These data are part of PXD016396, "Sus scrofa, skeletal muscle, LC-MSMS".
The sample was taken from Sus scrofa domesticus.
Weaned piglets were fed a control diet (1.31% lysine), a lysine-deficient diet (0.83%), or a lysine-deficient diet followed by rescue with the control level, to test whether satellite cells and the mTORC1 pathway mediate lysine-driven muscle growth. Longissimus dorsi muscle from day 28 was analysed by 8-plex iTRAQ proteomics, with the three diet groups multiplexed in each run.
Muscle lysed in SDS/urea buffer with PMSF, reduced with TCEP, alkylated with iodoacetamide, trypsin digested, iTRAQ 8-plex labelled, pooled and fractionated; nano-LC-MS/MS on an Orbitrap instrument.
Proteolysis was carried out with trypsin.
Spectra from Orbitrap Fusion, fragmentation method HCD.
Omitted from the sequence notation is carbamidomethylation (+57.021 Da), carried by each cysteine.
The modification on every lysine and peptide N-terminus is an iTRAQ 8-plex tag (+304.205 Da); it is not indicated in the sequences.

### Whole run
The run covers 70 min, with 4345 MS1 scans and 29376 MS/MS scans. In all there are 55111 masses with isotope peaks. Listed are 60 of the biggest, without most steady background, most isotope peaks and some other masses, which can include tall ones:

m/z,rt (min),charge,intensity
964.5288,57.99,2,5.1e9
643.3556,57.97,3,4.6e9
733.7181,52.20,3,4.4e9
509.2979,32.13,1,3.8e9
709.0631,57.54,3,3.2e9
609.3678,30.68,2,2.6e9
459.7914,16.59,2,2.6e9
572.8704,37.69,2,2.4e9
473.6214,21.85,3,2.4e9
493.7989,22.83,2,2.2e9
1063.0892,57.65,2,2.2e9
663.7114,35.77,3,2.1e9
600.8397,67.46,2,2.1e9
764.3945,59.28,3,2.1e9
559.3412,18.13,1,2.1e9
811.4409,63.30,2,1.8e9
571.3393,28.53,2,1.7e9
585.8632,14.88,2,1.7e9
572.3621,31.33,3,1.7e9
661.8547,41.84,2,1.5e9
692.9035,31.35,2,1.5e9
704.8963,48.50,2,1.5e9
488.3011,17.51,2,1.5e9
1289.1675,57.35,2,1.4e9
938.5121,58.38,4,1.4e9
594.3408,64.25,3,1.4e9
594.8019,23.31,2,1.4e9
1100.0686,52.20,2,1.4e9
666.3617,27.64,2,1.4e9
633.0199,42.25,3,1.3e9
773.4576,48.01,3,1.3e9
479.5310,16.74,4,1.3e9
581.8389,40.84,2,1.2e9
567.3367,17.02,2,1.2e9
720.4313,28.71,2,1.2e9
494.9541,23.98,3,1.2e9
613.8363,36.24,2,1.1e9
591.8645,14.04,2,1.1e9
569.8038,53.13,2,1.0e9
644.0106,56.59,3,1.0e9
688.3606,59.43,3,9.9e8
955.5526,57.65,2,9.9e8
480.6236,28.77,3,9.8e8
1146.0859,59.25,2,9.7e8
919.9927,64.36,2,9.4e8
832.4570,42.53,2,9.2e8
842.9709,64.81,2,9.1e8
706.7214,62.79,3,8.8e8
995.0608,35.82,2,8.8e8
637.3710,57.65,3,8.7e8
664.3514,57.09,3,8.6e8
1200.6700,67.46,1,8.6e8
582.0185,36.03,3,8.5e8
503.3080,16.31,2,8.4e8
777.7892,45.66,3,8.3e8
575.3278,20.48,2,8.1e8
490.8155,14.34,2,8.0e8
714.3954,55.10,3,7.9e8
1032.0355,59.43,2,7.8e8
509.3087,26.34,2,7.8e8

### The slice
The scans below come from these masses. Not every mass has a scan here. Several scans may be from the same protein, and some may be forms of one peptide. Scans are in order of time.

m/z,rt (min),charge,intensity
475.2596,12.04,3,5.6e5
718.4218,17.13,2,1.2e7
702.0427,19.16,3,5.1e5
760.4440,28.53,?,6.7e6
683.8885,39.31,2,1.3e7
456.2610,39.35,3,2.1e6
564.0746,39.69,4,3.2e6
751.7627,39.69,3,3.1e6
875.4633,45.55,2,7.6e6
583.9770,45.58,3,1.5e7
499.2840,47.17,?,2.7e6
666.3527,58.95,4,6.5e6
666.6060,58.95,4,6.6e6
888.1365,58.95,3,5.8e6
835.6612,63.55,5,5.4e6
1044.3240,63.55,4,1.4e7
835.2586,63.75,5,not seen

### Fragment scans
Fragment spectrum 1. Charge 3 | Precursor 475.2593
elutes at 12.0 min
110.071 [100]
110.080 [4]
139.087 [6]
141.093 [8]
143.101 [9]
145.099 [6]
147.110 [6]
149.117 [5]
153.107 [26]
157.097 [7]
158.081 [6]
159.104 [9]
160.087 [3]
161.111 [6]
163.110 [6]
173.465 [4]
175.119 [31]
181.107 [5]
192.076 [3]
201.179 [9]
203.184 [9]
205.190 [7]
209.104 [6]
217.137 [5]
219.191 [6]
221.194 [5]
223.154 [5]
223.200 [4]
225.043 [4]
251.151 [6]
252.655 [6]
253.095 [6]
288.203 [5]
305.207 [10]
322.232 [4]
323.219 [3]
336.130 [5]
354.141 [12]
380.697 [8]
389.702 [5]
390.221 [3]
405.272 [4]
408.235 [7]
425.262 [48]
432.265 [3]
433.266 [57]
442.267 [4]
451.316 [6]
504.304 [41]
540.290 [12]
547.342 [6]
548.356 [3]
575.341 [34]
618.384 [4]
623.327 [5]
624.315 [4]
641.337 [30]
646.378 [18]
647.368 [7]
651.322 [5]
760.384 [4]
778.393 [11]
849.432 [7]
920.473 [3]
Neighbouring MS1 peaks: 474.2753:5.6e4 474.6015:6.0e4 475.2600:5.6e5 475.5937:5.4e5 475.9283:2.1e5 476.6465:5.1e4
Best match: QAAAHTDHLR, very strong, 99%
From: MICOS complex subunit MIC60 (A0A481C5P1)
Fragment ions: 175.119: y1 +R, 288.203: y2 +L, 425.262: y3 +H, 540.290: y4 +D, 641.337: y5 +T, 778.393: y6 +H, 389.702: y6++, 849.432: y7 +A, 920.473: y8 +A, 433.266: b1 +Q, 504.304: b2 +A, 575.341: b3 +A, 646.378: b4 +A, 408.235: y3-NH3, 623.327: y5-H2O, 624.315: y5-NH3, 760.384: y6-H2O, 380.697: y6-H2O++, 405.272: a1, 547.342: a3, 618.384: a4, 181.107: int AH-CO, 209.104: int AH, 223.154: int HL-CO, 251.151: int HL, 253.095: int DH, 336.130: int HTD-H2O, 354.141: int HTD, 110.071: Imm-H

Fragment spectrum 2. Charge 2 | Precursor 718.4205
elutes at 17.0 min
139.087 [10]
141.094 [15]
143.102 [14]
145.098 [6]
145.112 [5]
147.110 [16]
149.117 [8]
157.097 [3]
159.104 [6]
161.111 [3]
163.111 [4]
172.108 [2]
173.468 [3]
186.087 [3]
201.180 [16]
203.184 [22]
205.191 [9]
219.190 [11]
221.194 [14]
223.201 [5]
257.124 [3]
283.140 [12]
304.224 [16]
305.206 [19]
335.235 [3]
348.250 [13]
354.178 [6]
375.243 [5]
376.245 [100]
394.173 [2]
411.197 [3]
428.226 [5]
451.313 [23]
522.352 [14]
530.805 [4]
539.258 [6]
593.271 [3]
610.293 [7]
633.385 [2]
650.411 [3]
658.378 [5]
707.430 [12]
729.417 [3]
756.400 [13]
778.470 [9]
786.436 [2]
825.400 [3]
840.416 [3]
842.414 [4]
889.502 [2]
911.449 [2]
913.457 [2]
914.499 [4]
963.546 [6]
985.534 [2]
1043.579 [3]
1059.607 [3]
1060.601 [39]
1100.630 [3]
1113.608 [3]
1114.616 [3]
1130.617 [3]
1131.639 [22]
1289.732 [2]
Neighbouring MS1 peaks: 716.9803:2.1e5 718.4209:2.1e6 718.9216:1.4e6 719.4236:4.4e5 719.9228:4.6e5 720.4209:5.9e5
Best match: APGQAGQAK, very strong, 99%
From: Myosin light chain kinase 2, skeletal/cardiac muscle (A0A8D0SLB2)
Fragment ions: 451.313: y1 +K, 522.352: y2 +A, 650.411: y3 +Q, 707.430: y4 +G, 778.470: y5 +A, 963.546: y7 +GQ, 1060.601: y8 +P, 530.805: y8++, 376.245: b1 +A, 658.378: b4 +PGQ, 729.417: b5 +A, 786.436: b6 +G, 914.499: b7 +Q, 985.534: b8 +A, 633.385: y3-NH3, 889.502: y6-NH3, 1043.579: y8-NH3, 348.250: a1, 186.087: int GQ, 257.124: int GQA, 283.140: int PGQ, 354.178: int PGQA, 411.197: int PGQAG, 539.258: int PGQAGQ

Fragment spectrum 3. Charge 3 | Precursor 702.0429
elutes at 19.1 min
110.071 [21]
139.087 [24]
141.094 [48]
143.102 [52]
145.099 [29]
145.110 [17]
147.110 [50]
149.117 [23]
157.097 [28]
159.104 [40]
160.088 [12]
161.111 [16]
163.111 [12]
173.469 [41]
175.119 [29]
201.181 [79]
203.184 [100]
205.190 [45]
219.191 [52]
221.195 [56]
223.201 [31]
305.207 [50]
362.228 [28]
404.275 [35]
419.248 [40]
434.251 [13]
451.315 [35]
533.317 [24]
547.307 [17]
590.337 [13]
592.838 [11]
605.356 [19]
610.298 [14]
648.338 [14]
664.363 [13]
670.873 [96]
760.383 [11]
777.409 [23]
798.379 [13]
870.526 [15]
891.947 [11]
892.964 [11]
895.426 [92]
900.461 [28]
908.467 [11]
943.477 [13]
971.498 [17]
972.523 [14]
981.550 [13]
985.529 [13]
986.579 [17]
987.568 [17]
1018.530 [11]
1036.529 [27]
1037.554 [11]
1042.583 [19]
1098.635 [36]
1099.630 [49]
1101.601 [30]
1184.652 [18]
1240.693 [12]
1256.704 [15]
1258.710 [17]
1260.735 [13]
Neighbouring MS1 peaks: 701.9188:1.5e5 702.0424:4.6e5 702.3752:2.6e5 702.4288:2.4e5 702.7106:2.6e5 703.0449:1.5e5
Best match: NQTEKPSTGTYNR, very strong, 99%
From: Leiomodin-1 (A0A8D0QU34)
Fragment ions: 175.119: y1 +R, 610.298: y5, 798.379: y7 +ST, 895.426: y8 +P, 664.363: y9++ +K, 419.248: b1 +N, 547.307: b2 +Q, 777.409: b4 +TE, 605.356: b5++ +K, 760.383: b4-NH3

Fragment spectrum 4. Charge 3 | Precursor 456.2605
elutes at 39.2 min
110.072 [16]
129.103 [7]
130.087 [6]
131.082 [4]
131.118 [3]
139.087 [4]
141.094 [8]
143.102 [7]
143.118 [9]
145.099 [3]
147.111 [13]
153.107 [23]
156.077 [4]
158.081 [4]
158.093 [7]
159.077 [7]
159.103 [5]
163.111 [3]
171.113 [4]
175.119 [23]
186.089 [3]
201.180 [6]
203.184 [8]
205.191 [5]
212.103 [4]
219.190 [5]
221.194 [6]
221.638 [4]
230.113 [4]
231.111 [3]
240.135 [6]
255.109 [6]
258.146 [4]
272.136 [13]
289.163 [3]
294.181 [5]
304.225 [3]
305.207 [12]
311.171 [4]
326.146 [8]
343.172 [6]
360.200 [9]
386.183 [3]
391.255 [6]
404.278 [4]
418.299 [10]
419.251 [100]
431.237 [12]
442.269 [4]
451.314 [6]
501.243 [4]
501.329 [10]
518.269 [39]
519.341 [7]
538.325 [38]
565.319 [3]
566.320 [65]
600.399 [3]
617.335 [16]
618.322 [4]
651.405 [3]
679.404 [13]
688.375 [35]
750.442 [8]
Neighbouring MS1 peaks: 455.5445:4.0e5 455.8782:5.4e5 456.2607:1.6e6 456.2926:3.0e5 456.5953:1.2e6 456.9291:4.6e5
Best match: NFIAVSAANR, very strong, 99%
From: Myosin light chain kinase 2, skeletal/cardiac muscle (A0A8D0SLB2)
Fragment ions: 175.119: y1 +R, 289.163: y2 +N, 360.200: y3 +A, 431.237: y4 +A, 518.269: y5 +S, 617.335: y6 +V, 688.375: y7 +A, 419.251: b1 +N, 566.320: b2 +F, 679.404: b3 +I, 750.442: b4 +A, 158.093: y1-NH3, 272.136: y2-NH3, 343.172: y3-NH3, 501.243: y5-NH3, 391.255: a1, 538.325: a2, 651.405: a3, 131.082: int SA-CO, 143.118: int AV-CO, 159.077: int SA, 171.113: int AV, 186.089: int AN, 212.103: int SAA-H2O, 230.113: int SAA, 240.135: int AVS-H2O, 258.146: int AVS

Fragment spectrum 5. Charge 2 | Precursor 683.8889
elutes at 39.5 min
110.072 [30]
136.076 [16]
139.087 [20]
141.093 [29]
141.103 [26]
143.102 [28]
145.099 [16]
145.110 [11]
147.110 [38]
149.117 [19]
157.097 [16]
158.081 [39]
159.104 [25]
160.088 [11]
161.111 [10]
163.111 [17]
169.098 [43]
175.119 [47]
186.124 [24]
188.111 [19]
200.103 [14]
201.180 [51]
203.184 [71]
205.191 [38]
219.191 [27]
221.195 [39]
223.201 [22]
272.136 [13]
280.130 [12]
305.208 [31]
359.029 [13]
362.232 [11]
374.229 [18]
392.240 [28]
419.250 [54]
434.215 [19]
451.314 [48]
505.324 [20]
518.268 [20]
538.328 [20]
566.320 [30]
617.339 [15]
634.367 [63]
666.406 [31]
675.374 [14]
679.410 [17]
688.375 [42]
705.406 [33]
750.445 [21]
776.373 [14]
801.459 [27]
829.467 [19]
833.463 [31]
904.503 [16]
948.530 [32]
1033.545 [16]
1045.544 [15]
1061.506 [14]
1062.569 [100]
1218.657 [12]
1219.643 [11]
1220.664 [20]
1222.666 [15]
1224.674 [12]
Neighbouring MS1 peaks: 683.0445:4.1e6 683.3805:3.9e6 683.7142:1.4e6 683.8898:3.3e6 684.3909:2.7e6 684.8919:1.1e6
The same neutral mass as scan 4, at another charge and at about the same time. Shared peaks include that scan's b2, b3, b4, y1, y5, y6 and y7.
Best match: NFIAVSAANR, very strong, 99%
From: Myosin light chain kinase 2, skeletal/cardiac muscle (A0A8D0SLB2)
Fragment ions: 175.119: y1 +R, 518.268: y5, 617.339: y6 +V, 688.375: y7 +A, 801.459: y8 +I, 948.530: y9 +F, 566.320: b2 +NF, 679.410: b3 +I, 750.445: b4 +A, 272.136: y2-NH3, 538.328: a2, 675.374: precursor-NH3++

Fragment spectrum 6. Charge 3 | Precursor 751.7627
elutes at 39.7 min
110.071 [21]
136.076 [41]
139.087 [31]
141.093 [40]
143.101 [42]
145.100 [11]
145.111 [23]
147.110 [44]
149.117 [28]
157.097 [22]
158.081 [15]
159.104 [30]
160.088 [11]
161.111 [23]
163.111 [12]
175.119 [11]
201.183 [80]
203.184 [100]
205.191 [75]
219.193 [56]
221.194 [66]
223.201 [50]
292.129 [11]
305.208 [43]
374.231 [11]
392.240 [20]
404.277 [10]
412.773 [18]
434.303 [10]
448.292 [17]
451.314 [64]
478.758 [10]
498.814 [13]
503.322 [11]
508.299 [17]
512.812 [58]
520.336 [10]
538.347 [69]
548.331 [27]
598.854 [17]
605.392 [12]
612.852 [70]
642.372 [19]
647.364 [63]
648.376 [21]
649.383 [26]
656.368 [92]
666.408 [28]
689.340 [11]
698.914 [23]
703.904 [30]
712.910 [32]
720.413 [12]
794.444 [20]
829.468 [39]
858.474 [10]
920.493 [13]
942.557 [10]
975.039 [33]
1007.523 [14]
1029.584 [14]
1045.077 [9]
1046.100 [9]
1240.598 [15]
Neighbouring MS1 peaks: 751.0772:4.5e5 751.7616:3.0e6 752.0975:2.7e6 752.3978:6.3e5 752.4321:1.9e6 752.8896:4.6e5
Best match: SKAEAESLYQSK, very strong, 99%
From: Keratin, type II cytoskeletal 1 (KRT1, P04264, Homo sapiens) (or a close relative), a common contaminant
Fragment ions: 451.314: y1 +K, 538.347: y2 +S, 666.408: y3 +Q, 829.468: y4 +Y, 942.557: y5 +L, 1029.584: y6 +S, 392.240: b1 +S, 412.773: b2++ +K, 448.292: b3++ +A, 512.812: b4++ +E, 548.331: b5++ +A, 612.852: b6++ +E, 656.368: b7++ +S, 712.910: b8++ +L, 794.444: b9++ +Y, 858.474: b10++ +Q, 520.336: y2-H2O, 649.383: y3-NH3, 647.364: b7-H2O++, 703.904: b8-H2O++, 292.129: int YQ, 136.076: Imm-Y

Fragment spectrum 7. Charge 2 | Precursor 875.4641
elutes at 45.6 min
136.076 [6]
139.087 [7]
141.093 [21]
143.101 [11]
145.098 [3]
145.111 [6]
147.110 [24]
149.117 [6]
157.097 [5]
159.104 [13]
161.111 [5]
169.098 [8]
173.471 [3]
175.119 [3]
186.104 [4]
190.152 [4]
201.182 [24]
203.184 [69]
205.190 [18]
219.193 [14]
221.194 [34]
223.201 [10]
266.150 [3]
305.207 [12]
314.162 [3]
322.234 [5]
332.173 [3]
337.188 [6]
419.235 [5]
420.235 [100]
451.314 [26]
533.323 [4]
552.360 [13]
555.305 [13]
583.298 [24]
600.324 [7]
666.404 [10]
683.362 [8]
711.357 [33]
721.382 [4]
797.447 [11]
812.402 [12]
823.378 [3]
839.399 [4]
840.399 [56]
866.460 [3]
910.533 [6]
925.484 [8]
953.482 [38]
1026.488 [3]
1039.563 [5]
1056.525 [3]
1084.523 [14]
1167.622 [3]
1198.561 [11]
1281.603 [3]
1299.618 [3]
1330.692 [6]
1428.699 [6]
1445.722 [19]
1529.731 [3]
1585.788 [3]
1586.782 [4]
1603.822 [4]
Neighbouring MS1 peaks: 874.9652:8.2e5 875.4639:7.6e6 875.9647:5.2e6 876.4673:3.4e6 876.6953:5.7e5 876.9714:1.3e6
Best match: DYQELMNTK, very strong, 99%
From: Keratin, type II cytoskeletal 1 (KRT1, P04264, Homo sapiens) (or a close relative), a common contaminant
Fragment ions: 451.314: y1 +K, 552.360: y2 +T, 666.404: y3 +N, 797.447: y4 +M, 910.533: y5 +L, 1039.563: y6 +E, 1167.622: y7 +Q, 1330.692: y8 +Y, 420.235: b1 +D, 583.298: b2 +Y, 711.357: b3 +Q, 840.399: b4 +E, 953.482: b5 +L, 1084.523: b6 +M, 1198.561: b7 +N, 1299.618: b8 +T, 823.378: b4-NH3, 1281.603: b8-H2O, 555.305: a2, 683.362: a3, 812.402: a4, 925.484: a5, 1056.525: a6, 866.460: precursor-H2O++, 136.076: Imm-Y

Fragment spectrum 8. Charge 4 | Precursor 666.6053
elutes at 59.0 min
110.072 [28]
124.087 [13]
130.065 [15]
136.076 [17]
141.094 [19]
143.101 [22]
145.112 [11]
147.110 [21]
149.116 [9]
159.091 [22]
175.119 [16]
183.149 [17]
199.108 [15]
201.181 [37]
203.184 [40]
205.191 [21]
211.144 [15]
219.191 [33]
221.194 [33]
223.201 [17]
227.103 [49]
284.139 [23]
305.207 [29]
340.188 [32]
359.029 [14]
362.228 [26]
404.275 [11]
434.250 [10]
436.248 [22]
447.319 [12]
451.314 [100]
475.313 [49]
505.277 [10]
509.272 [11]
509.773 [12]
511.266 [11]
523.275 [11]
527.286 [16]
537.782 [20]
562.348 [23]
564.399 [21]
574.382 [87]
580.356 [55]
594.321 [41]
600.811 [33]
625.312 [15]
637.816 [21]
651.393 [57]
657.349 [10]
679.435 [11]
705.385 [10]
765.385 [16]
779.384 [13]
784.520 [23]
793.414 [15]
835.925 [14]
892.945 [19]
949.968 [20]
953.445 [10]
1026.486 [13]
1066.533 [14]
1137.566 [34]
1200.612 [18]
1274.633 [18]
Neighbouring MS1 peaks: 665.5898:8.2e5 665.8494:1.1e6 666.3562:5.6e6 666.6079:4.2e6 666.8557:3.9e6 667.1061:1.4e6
Best match: MSAAQCLAHPWLNNLAEK as its M+1 isotope, very strong, 99%
From: Myosin light chain kinase 2, skeletal/cardiac muscle (A0A8D0SLB2)
Fragment ions: 451.314: y1 +K, 580.356: y2 +E, 651.393: y3 +A, 436.248: b1 +M, 523.275: b2 +S, 594.321: b3 +A, 793.414: b5 +AQ, 953.445: b6 +C, 1066.533: b7 +L, 1137.566: b8 +A, 1274.633: b9 +H, 637.816: b9++, 779.384: b11++ +PW, 835.925: b12++ +L, 892.945: b13++ +N, 949.968: b14++ +N, 562.348: y2-H2O, 505.277: b2-H2O, 511.266: int PWLN, 110.072: Imm-H, 159.091: Imm-W

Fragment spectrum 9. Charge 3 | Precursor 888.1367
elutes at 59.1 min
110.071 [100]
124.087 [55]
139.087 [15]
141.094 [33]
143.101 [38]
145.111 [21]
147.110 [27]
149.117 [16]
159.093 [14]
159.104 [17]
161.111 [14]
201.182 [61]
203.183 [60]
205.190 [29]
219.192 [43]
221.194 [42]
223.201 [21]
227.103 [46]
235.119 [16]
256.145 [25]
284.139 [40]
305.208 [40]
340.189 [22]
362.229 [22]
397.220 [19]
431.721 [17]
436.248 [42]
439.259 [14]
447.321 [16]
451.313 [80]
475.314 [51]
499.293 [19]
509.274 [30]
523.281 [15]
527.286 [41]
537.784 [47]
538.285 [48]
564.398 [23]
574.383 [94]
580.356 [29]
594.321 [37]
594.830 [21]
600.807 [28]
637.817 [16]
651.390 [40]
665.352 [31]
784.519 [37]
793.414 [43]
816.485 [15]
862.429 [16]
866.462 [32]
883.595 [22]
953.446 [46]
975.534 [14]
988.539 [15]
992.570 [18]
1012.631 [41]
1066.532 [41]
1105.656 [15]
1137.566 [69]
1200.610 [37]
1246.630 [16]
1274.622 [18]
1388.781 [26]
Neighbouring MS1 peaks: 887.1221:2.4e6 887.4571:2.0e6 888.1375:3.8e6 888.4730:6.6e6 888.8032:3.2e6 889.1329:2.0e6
Best match: MSAAQCLAHPWLNNLAEK, very strong, 99%
From: Myosin light chain kinase 2, skeletal/cardiac muscle (A0A8D0SLB2)
Fragment ions: 451.313: y1 +K, 580.356: y2 +E, 651.390: y3 +A, 992.570: y6 +NNL, 1105.656: y7 +L, 1388.781: y9 +PW, 436.248: b1 +M, 523.281: b2 +S, 594.321: b3 +A, 665.352: b4 +A, 793.414: b5 +Q, 953.446: b6 +C, 1066.532: b7 +L, 1137.566: b8 +A, 1274.622: b9 +H, 637.817: b9++, 975.534: y6-NH3, 1246.630: a9, 397.220: int PWL, 110.071: Imm-H, 159.093: Imm-W

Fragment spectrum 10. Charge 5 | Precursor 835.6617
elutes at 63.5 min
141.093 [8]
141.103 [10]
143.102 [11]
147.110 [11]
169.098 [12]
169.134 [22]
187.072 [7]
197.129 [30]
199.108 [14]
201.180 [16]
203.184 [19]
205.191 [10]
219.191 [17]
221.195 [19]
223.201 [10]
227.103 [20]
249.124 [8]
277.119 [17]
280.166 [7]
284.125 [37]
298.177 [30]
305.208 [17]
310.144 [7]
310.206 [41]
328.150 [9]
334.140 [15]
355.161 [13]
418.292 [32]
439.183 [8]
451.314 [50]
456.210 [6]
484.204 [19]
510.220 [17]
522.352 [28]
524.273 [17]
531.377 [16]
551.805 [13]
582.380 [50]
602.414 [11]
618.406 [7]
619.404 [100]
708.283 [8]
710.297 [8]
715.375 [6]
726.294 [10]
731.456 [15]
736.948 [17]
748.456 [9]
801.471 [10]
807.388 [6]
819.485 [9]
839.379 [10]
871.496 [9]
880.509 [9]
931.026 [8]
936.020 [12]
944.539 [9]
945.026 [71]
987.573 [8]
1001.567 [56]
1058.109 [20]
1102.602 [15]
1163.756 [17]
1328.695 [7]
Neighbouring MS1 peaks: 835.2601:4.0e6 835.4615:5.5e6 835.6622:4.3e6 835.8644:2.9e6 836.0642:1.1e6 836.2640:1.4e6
Best match: LLAEKPPDEASELIFEGVPVTPEPADAEPAK as its M+2 isotope, very strong, 99%
From: Myosin light chain kinase 2, skeletal/cardiac muscle (A0A8D0SLB2)
Fragment ions: 451.314: y1 +K, 522.352: y2 +A, 619.404: y3 +P, 310.206: y3++, 748.456: y4 +E, 819.485: y5 +A, 1102.602: y8 +PAD, 551.805: y8++, 1328.695: y10 +PE, 715.375: y11++ +T, 418.292: b1 +L, 531.377: b2 +L, 602.414: b3 +A, 731.456: b4 +E, 1163.756: b5 +K, 582.380: b5++, 736.948: b8++ +PPD, 801.471: b9++ +E, 880.509: b11++ +AS, 945.026: b12++ +E, 1001.567: b13++ +L, 1058.109: b14++ +I, 871.496: b11-H2O++, 936.020: b12-H2O++, 141.103: int PA-CO, 169.098: int PA, 169.134: int VP-CO, 187.072: int EG, 197.129: int VP, 199.108: int TP, 227.103: int PE, 249.124: int FE-CO, 277.119: int FE, 280.166: int PVT-H2O, 284.125: int PAD, 298.177: int PVT, 328.150: int TPE, 334.140: int FEG, 355.161: int PADA, 439.183: int PPDE, 484.204: int PADAE, 510.220: int PPDEA, 524.273: int PVTPE

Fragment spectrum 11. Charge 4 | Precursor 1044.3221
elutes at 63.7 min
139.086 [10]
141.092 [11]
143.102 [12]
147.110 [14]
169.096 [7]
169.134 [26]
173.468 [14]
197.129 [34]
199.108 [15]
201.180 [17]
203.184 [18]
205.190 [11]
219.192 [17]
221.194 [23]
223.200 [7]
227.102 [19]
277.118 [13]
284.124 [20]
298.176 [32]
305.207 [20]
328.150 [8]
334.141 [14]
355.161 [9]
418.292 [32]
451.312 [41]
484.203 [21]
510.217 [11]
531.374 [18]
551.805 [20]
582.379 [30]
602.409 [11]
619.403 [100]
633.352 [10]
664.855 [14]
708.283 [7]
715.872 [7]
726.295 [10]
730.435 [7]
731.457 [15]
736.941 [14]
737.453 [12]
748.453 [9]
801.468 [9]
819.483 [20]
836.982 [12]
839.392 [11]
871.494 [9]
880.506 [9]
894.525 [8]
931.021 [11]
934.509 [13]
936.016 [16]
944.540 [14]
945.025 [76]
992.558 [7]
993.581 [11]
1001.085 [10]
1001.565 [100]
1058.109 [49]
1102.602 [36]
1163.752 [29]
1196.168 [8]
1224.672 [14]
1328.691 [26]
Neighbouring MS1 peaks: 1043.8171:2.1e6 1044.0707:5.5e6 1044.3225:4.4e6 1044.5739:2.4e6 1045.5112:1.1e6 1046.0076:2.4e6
Best match: LLAEKPPDEASELIFEGVPVTPEPADAEPAK as its M+2 isotope, very strong, 99%
From: Myosin light chain kinase 2, skeletal/cardiac muscle (A0A8D0SLB2)
Fragment ions: 451.312: y1 +K, 619.403: y3 +PA, 748.453: y4 +E, 819.483: y5 +A, 934.509: y6 +D, 1102.602: y8 +PA, 551.805: y8++, 1328.691: y10 +PE, 664.855: y10++, 418.292: b1 +L, 531.374: b2 +L, 602.409: b3 +A, 731.457: b4 +E, 1163.752: b5 +K, 582.379: b5++, 736.941: b8++ +PPD, 801.468: b9++ +E, 836.982: b10++ +A, 880.506: b11++ +S, 945.025: b12++ +E, 1001.565: b13++ +L, 1058.109: b14++ +I, 1196.168: b16++ +FE, 1224.672: b17++ +G, 730.435: y4-H2O, 871.494: b11-H2O++, 936.016: b12-H2O++, 992.558: b13-H2O++, 169.096: int PA, 169.134: int VP-CO, 197.129: int VP, 199.108: int TP, 227.102: int PE, 277.118: int FE, 284.124: int PAD, 298.176: int PVT, 328.150: int TPE, 334.141: int FEG, 355.161: int PADA, 484.203: int PADAE, 510.217: int PPDEA

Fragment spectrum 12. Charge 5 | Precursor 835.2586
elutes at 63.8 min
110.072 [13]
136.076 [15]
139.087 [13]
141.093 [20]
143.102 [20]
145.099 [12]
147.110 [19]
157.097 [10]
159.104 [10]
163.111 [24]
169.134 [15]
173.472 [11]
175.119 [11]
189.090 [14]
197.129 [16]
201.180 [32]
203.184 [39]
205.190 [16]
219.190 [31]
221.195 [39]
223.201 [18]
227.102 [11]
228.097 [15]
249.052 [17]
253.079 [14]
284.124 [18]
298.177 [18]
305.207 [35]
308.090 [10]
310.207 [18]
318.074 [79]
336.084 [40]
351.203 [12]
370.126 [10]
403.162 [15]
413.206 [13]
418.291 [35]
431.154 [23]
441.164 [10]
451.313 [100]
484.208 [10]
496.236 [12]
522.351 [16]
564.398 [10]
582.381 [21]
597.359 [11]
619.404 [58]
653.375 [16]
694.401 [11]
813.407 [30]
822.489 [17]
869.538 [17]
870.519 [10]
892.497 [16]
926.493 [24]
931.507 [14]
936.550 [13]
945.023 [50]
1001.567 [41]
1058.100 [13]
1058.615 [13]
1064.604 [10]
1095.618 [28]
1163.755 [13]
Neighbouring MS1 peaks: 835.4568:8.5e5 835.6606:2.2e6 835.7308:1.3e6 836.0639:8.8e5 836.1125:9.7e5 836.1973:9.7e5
Best match: LLAEKPPDEASELIFEGVPVTPEPADAEPAK, strong, 90%
From: Myosin light chain kinase 2, skeletal/cardiac muscle (A0A8D0SLB2)
Fragment ions: 451.313: y1 +K, 522.351: y2 +A, 619.404: y3 +P, 310.207: y3++, 418.291: b1 +L, 1163.755: b5, 582.381: b5++, 945.023: b12++, 1001.567: b13++ +L, 1058.100: b14++ +I, 284.124: int PAD

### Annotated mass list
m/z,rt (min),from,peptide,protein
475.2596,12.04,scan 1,QAAAHTDHLR,MICOS complex subunit MIC60 (A0A481C5P1)
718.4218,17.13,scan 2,APGQAGQAK,"Myosin light chain kinase 2, skeletal/cardiac muscle (A0A8D0SLB2)"
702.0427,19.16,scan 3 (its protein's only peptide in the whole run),NQTEKPSTGTYNR,Leiomodin-1 (A0A8D0QU34) (rests on one peptide)
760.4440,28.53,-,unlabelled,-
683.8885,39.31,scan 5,NFIAVSAANR,"Myosin light chain kinase 2, skeletal/cardiac muscle (A0A8D0SLB2)"
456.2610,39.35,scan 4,NFIAVSAANR,"Myosin light chain kinase 2, skeletal/cardiac muscle (A0A8D0SLB2)"
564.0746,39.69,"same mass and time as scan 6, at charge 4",SKAEAESLYQSK,"KRT1 of Homo sapiens (or a close relative), a contaminant"
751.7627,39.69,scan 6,SKAEAESLYQSK,"KRT1 of Homo sapiens (or a close relative), a contaminant"
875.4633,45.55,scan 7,DYQELMNTK,"KRT1 of Homo sapiens (or a close relative), a contaminant"
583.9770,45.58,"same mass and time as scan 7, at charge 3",DYQELMNTK,"KRT1 of Homo sapiens (or a close relative), a contaminant"
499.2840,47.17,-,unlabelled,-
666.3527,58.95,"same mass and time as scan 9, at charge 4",MSAAQCLAHPWLNNLAEK,"Myosin light chain kinase 2, skeletal/cardiac muscle (A0A8D0SLB2)"
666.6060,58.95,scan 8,MSAAQCLAHPWLNNLAEK as its M+1 isotope,"Myosin light chain kinase 2, skeletal/cardiac muscle (A0A8D0SLB2)"
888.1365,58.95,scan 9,MSAAQCLAHPWLNNLAEK,"Myosin light chain kinase 2, skeletal/cardiac muscle (A0A8D0SLB2)"
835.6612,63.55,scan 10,LLAEKPPDEASELIFEGVPVTPEPADAEPAK as its M+2 isotope,"Myosin light chain kinase 2, skeletal/cardiac muscle (A0A8D0SLB2)"
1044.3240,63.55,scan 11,LLAEKPPDEASELIFEGVPVTPEPADAEPAK as its M+2 isotope,"Myosin light chain kinase 2, skeletal/cardiac muscle (A0A8D0SLB2)"
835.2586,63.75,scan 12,LLAEKPPDEASELIFEGVPVTPEPADAEPAK,"Myosin light chain kinase 2, skeletal/cardiac muscle (A0A8D0SLB2)"

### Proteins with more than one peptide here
- Scans 2, 4, 5, 8, 9, 10, 11 and 12: 4 peptides of Myosin light chain kinase 2, skeletal/cardiac muscle (A0A8D0SLB2). These scans cover residues 181-211, 231-239, 549-566 and 592-601 of its 616 residues.
- Scans 6 and 7: 2 peptides of Keratin, type II cytoskeletal 1 (KRT1, P04264, Homo sapiens), a common contaminant. These scans cover residues 365-376 and 464-472 of its 644 residues.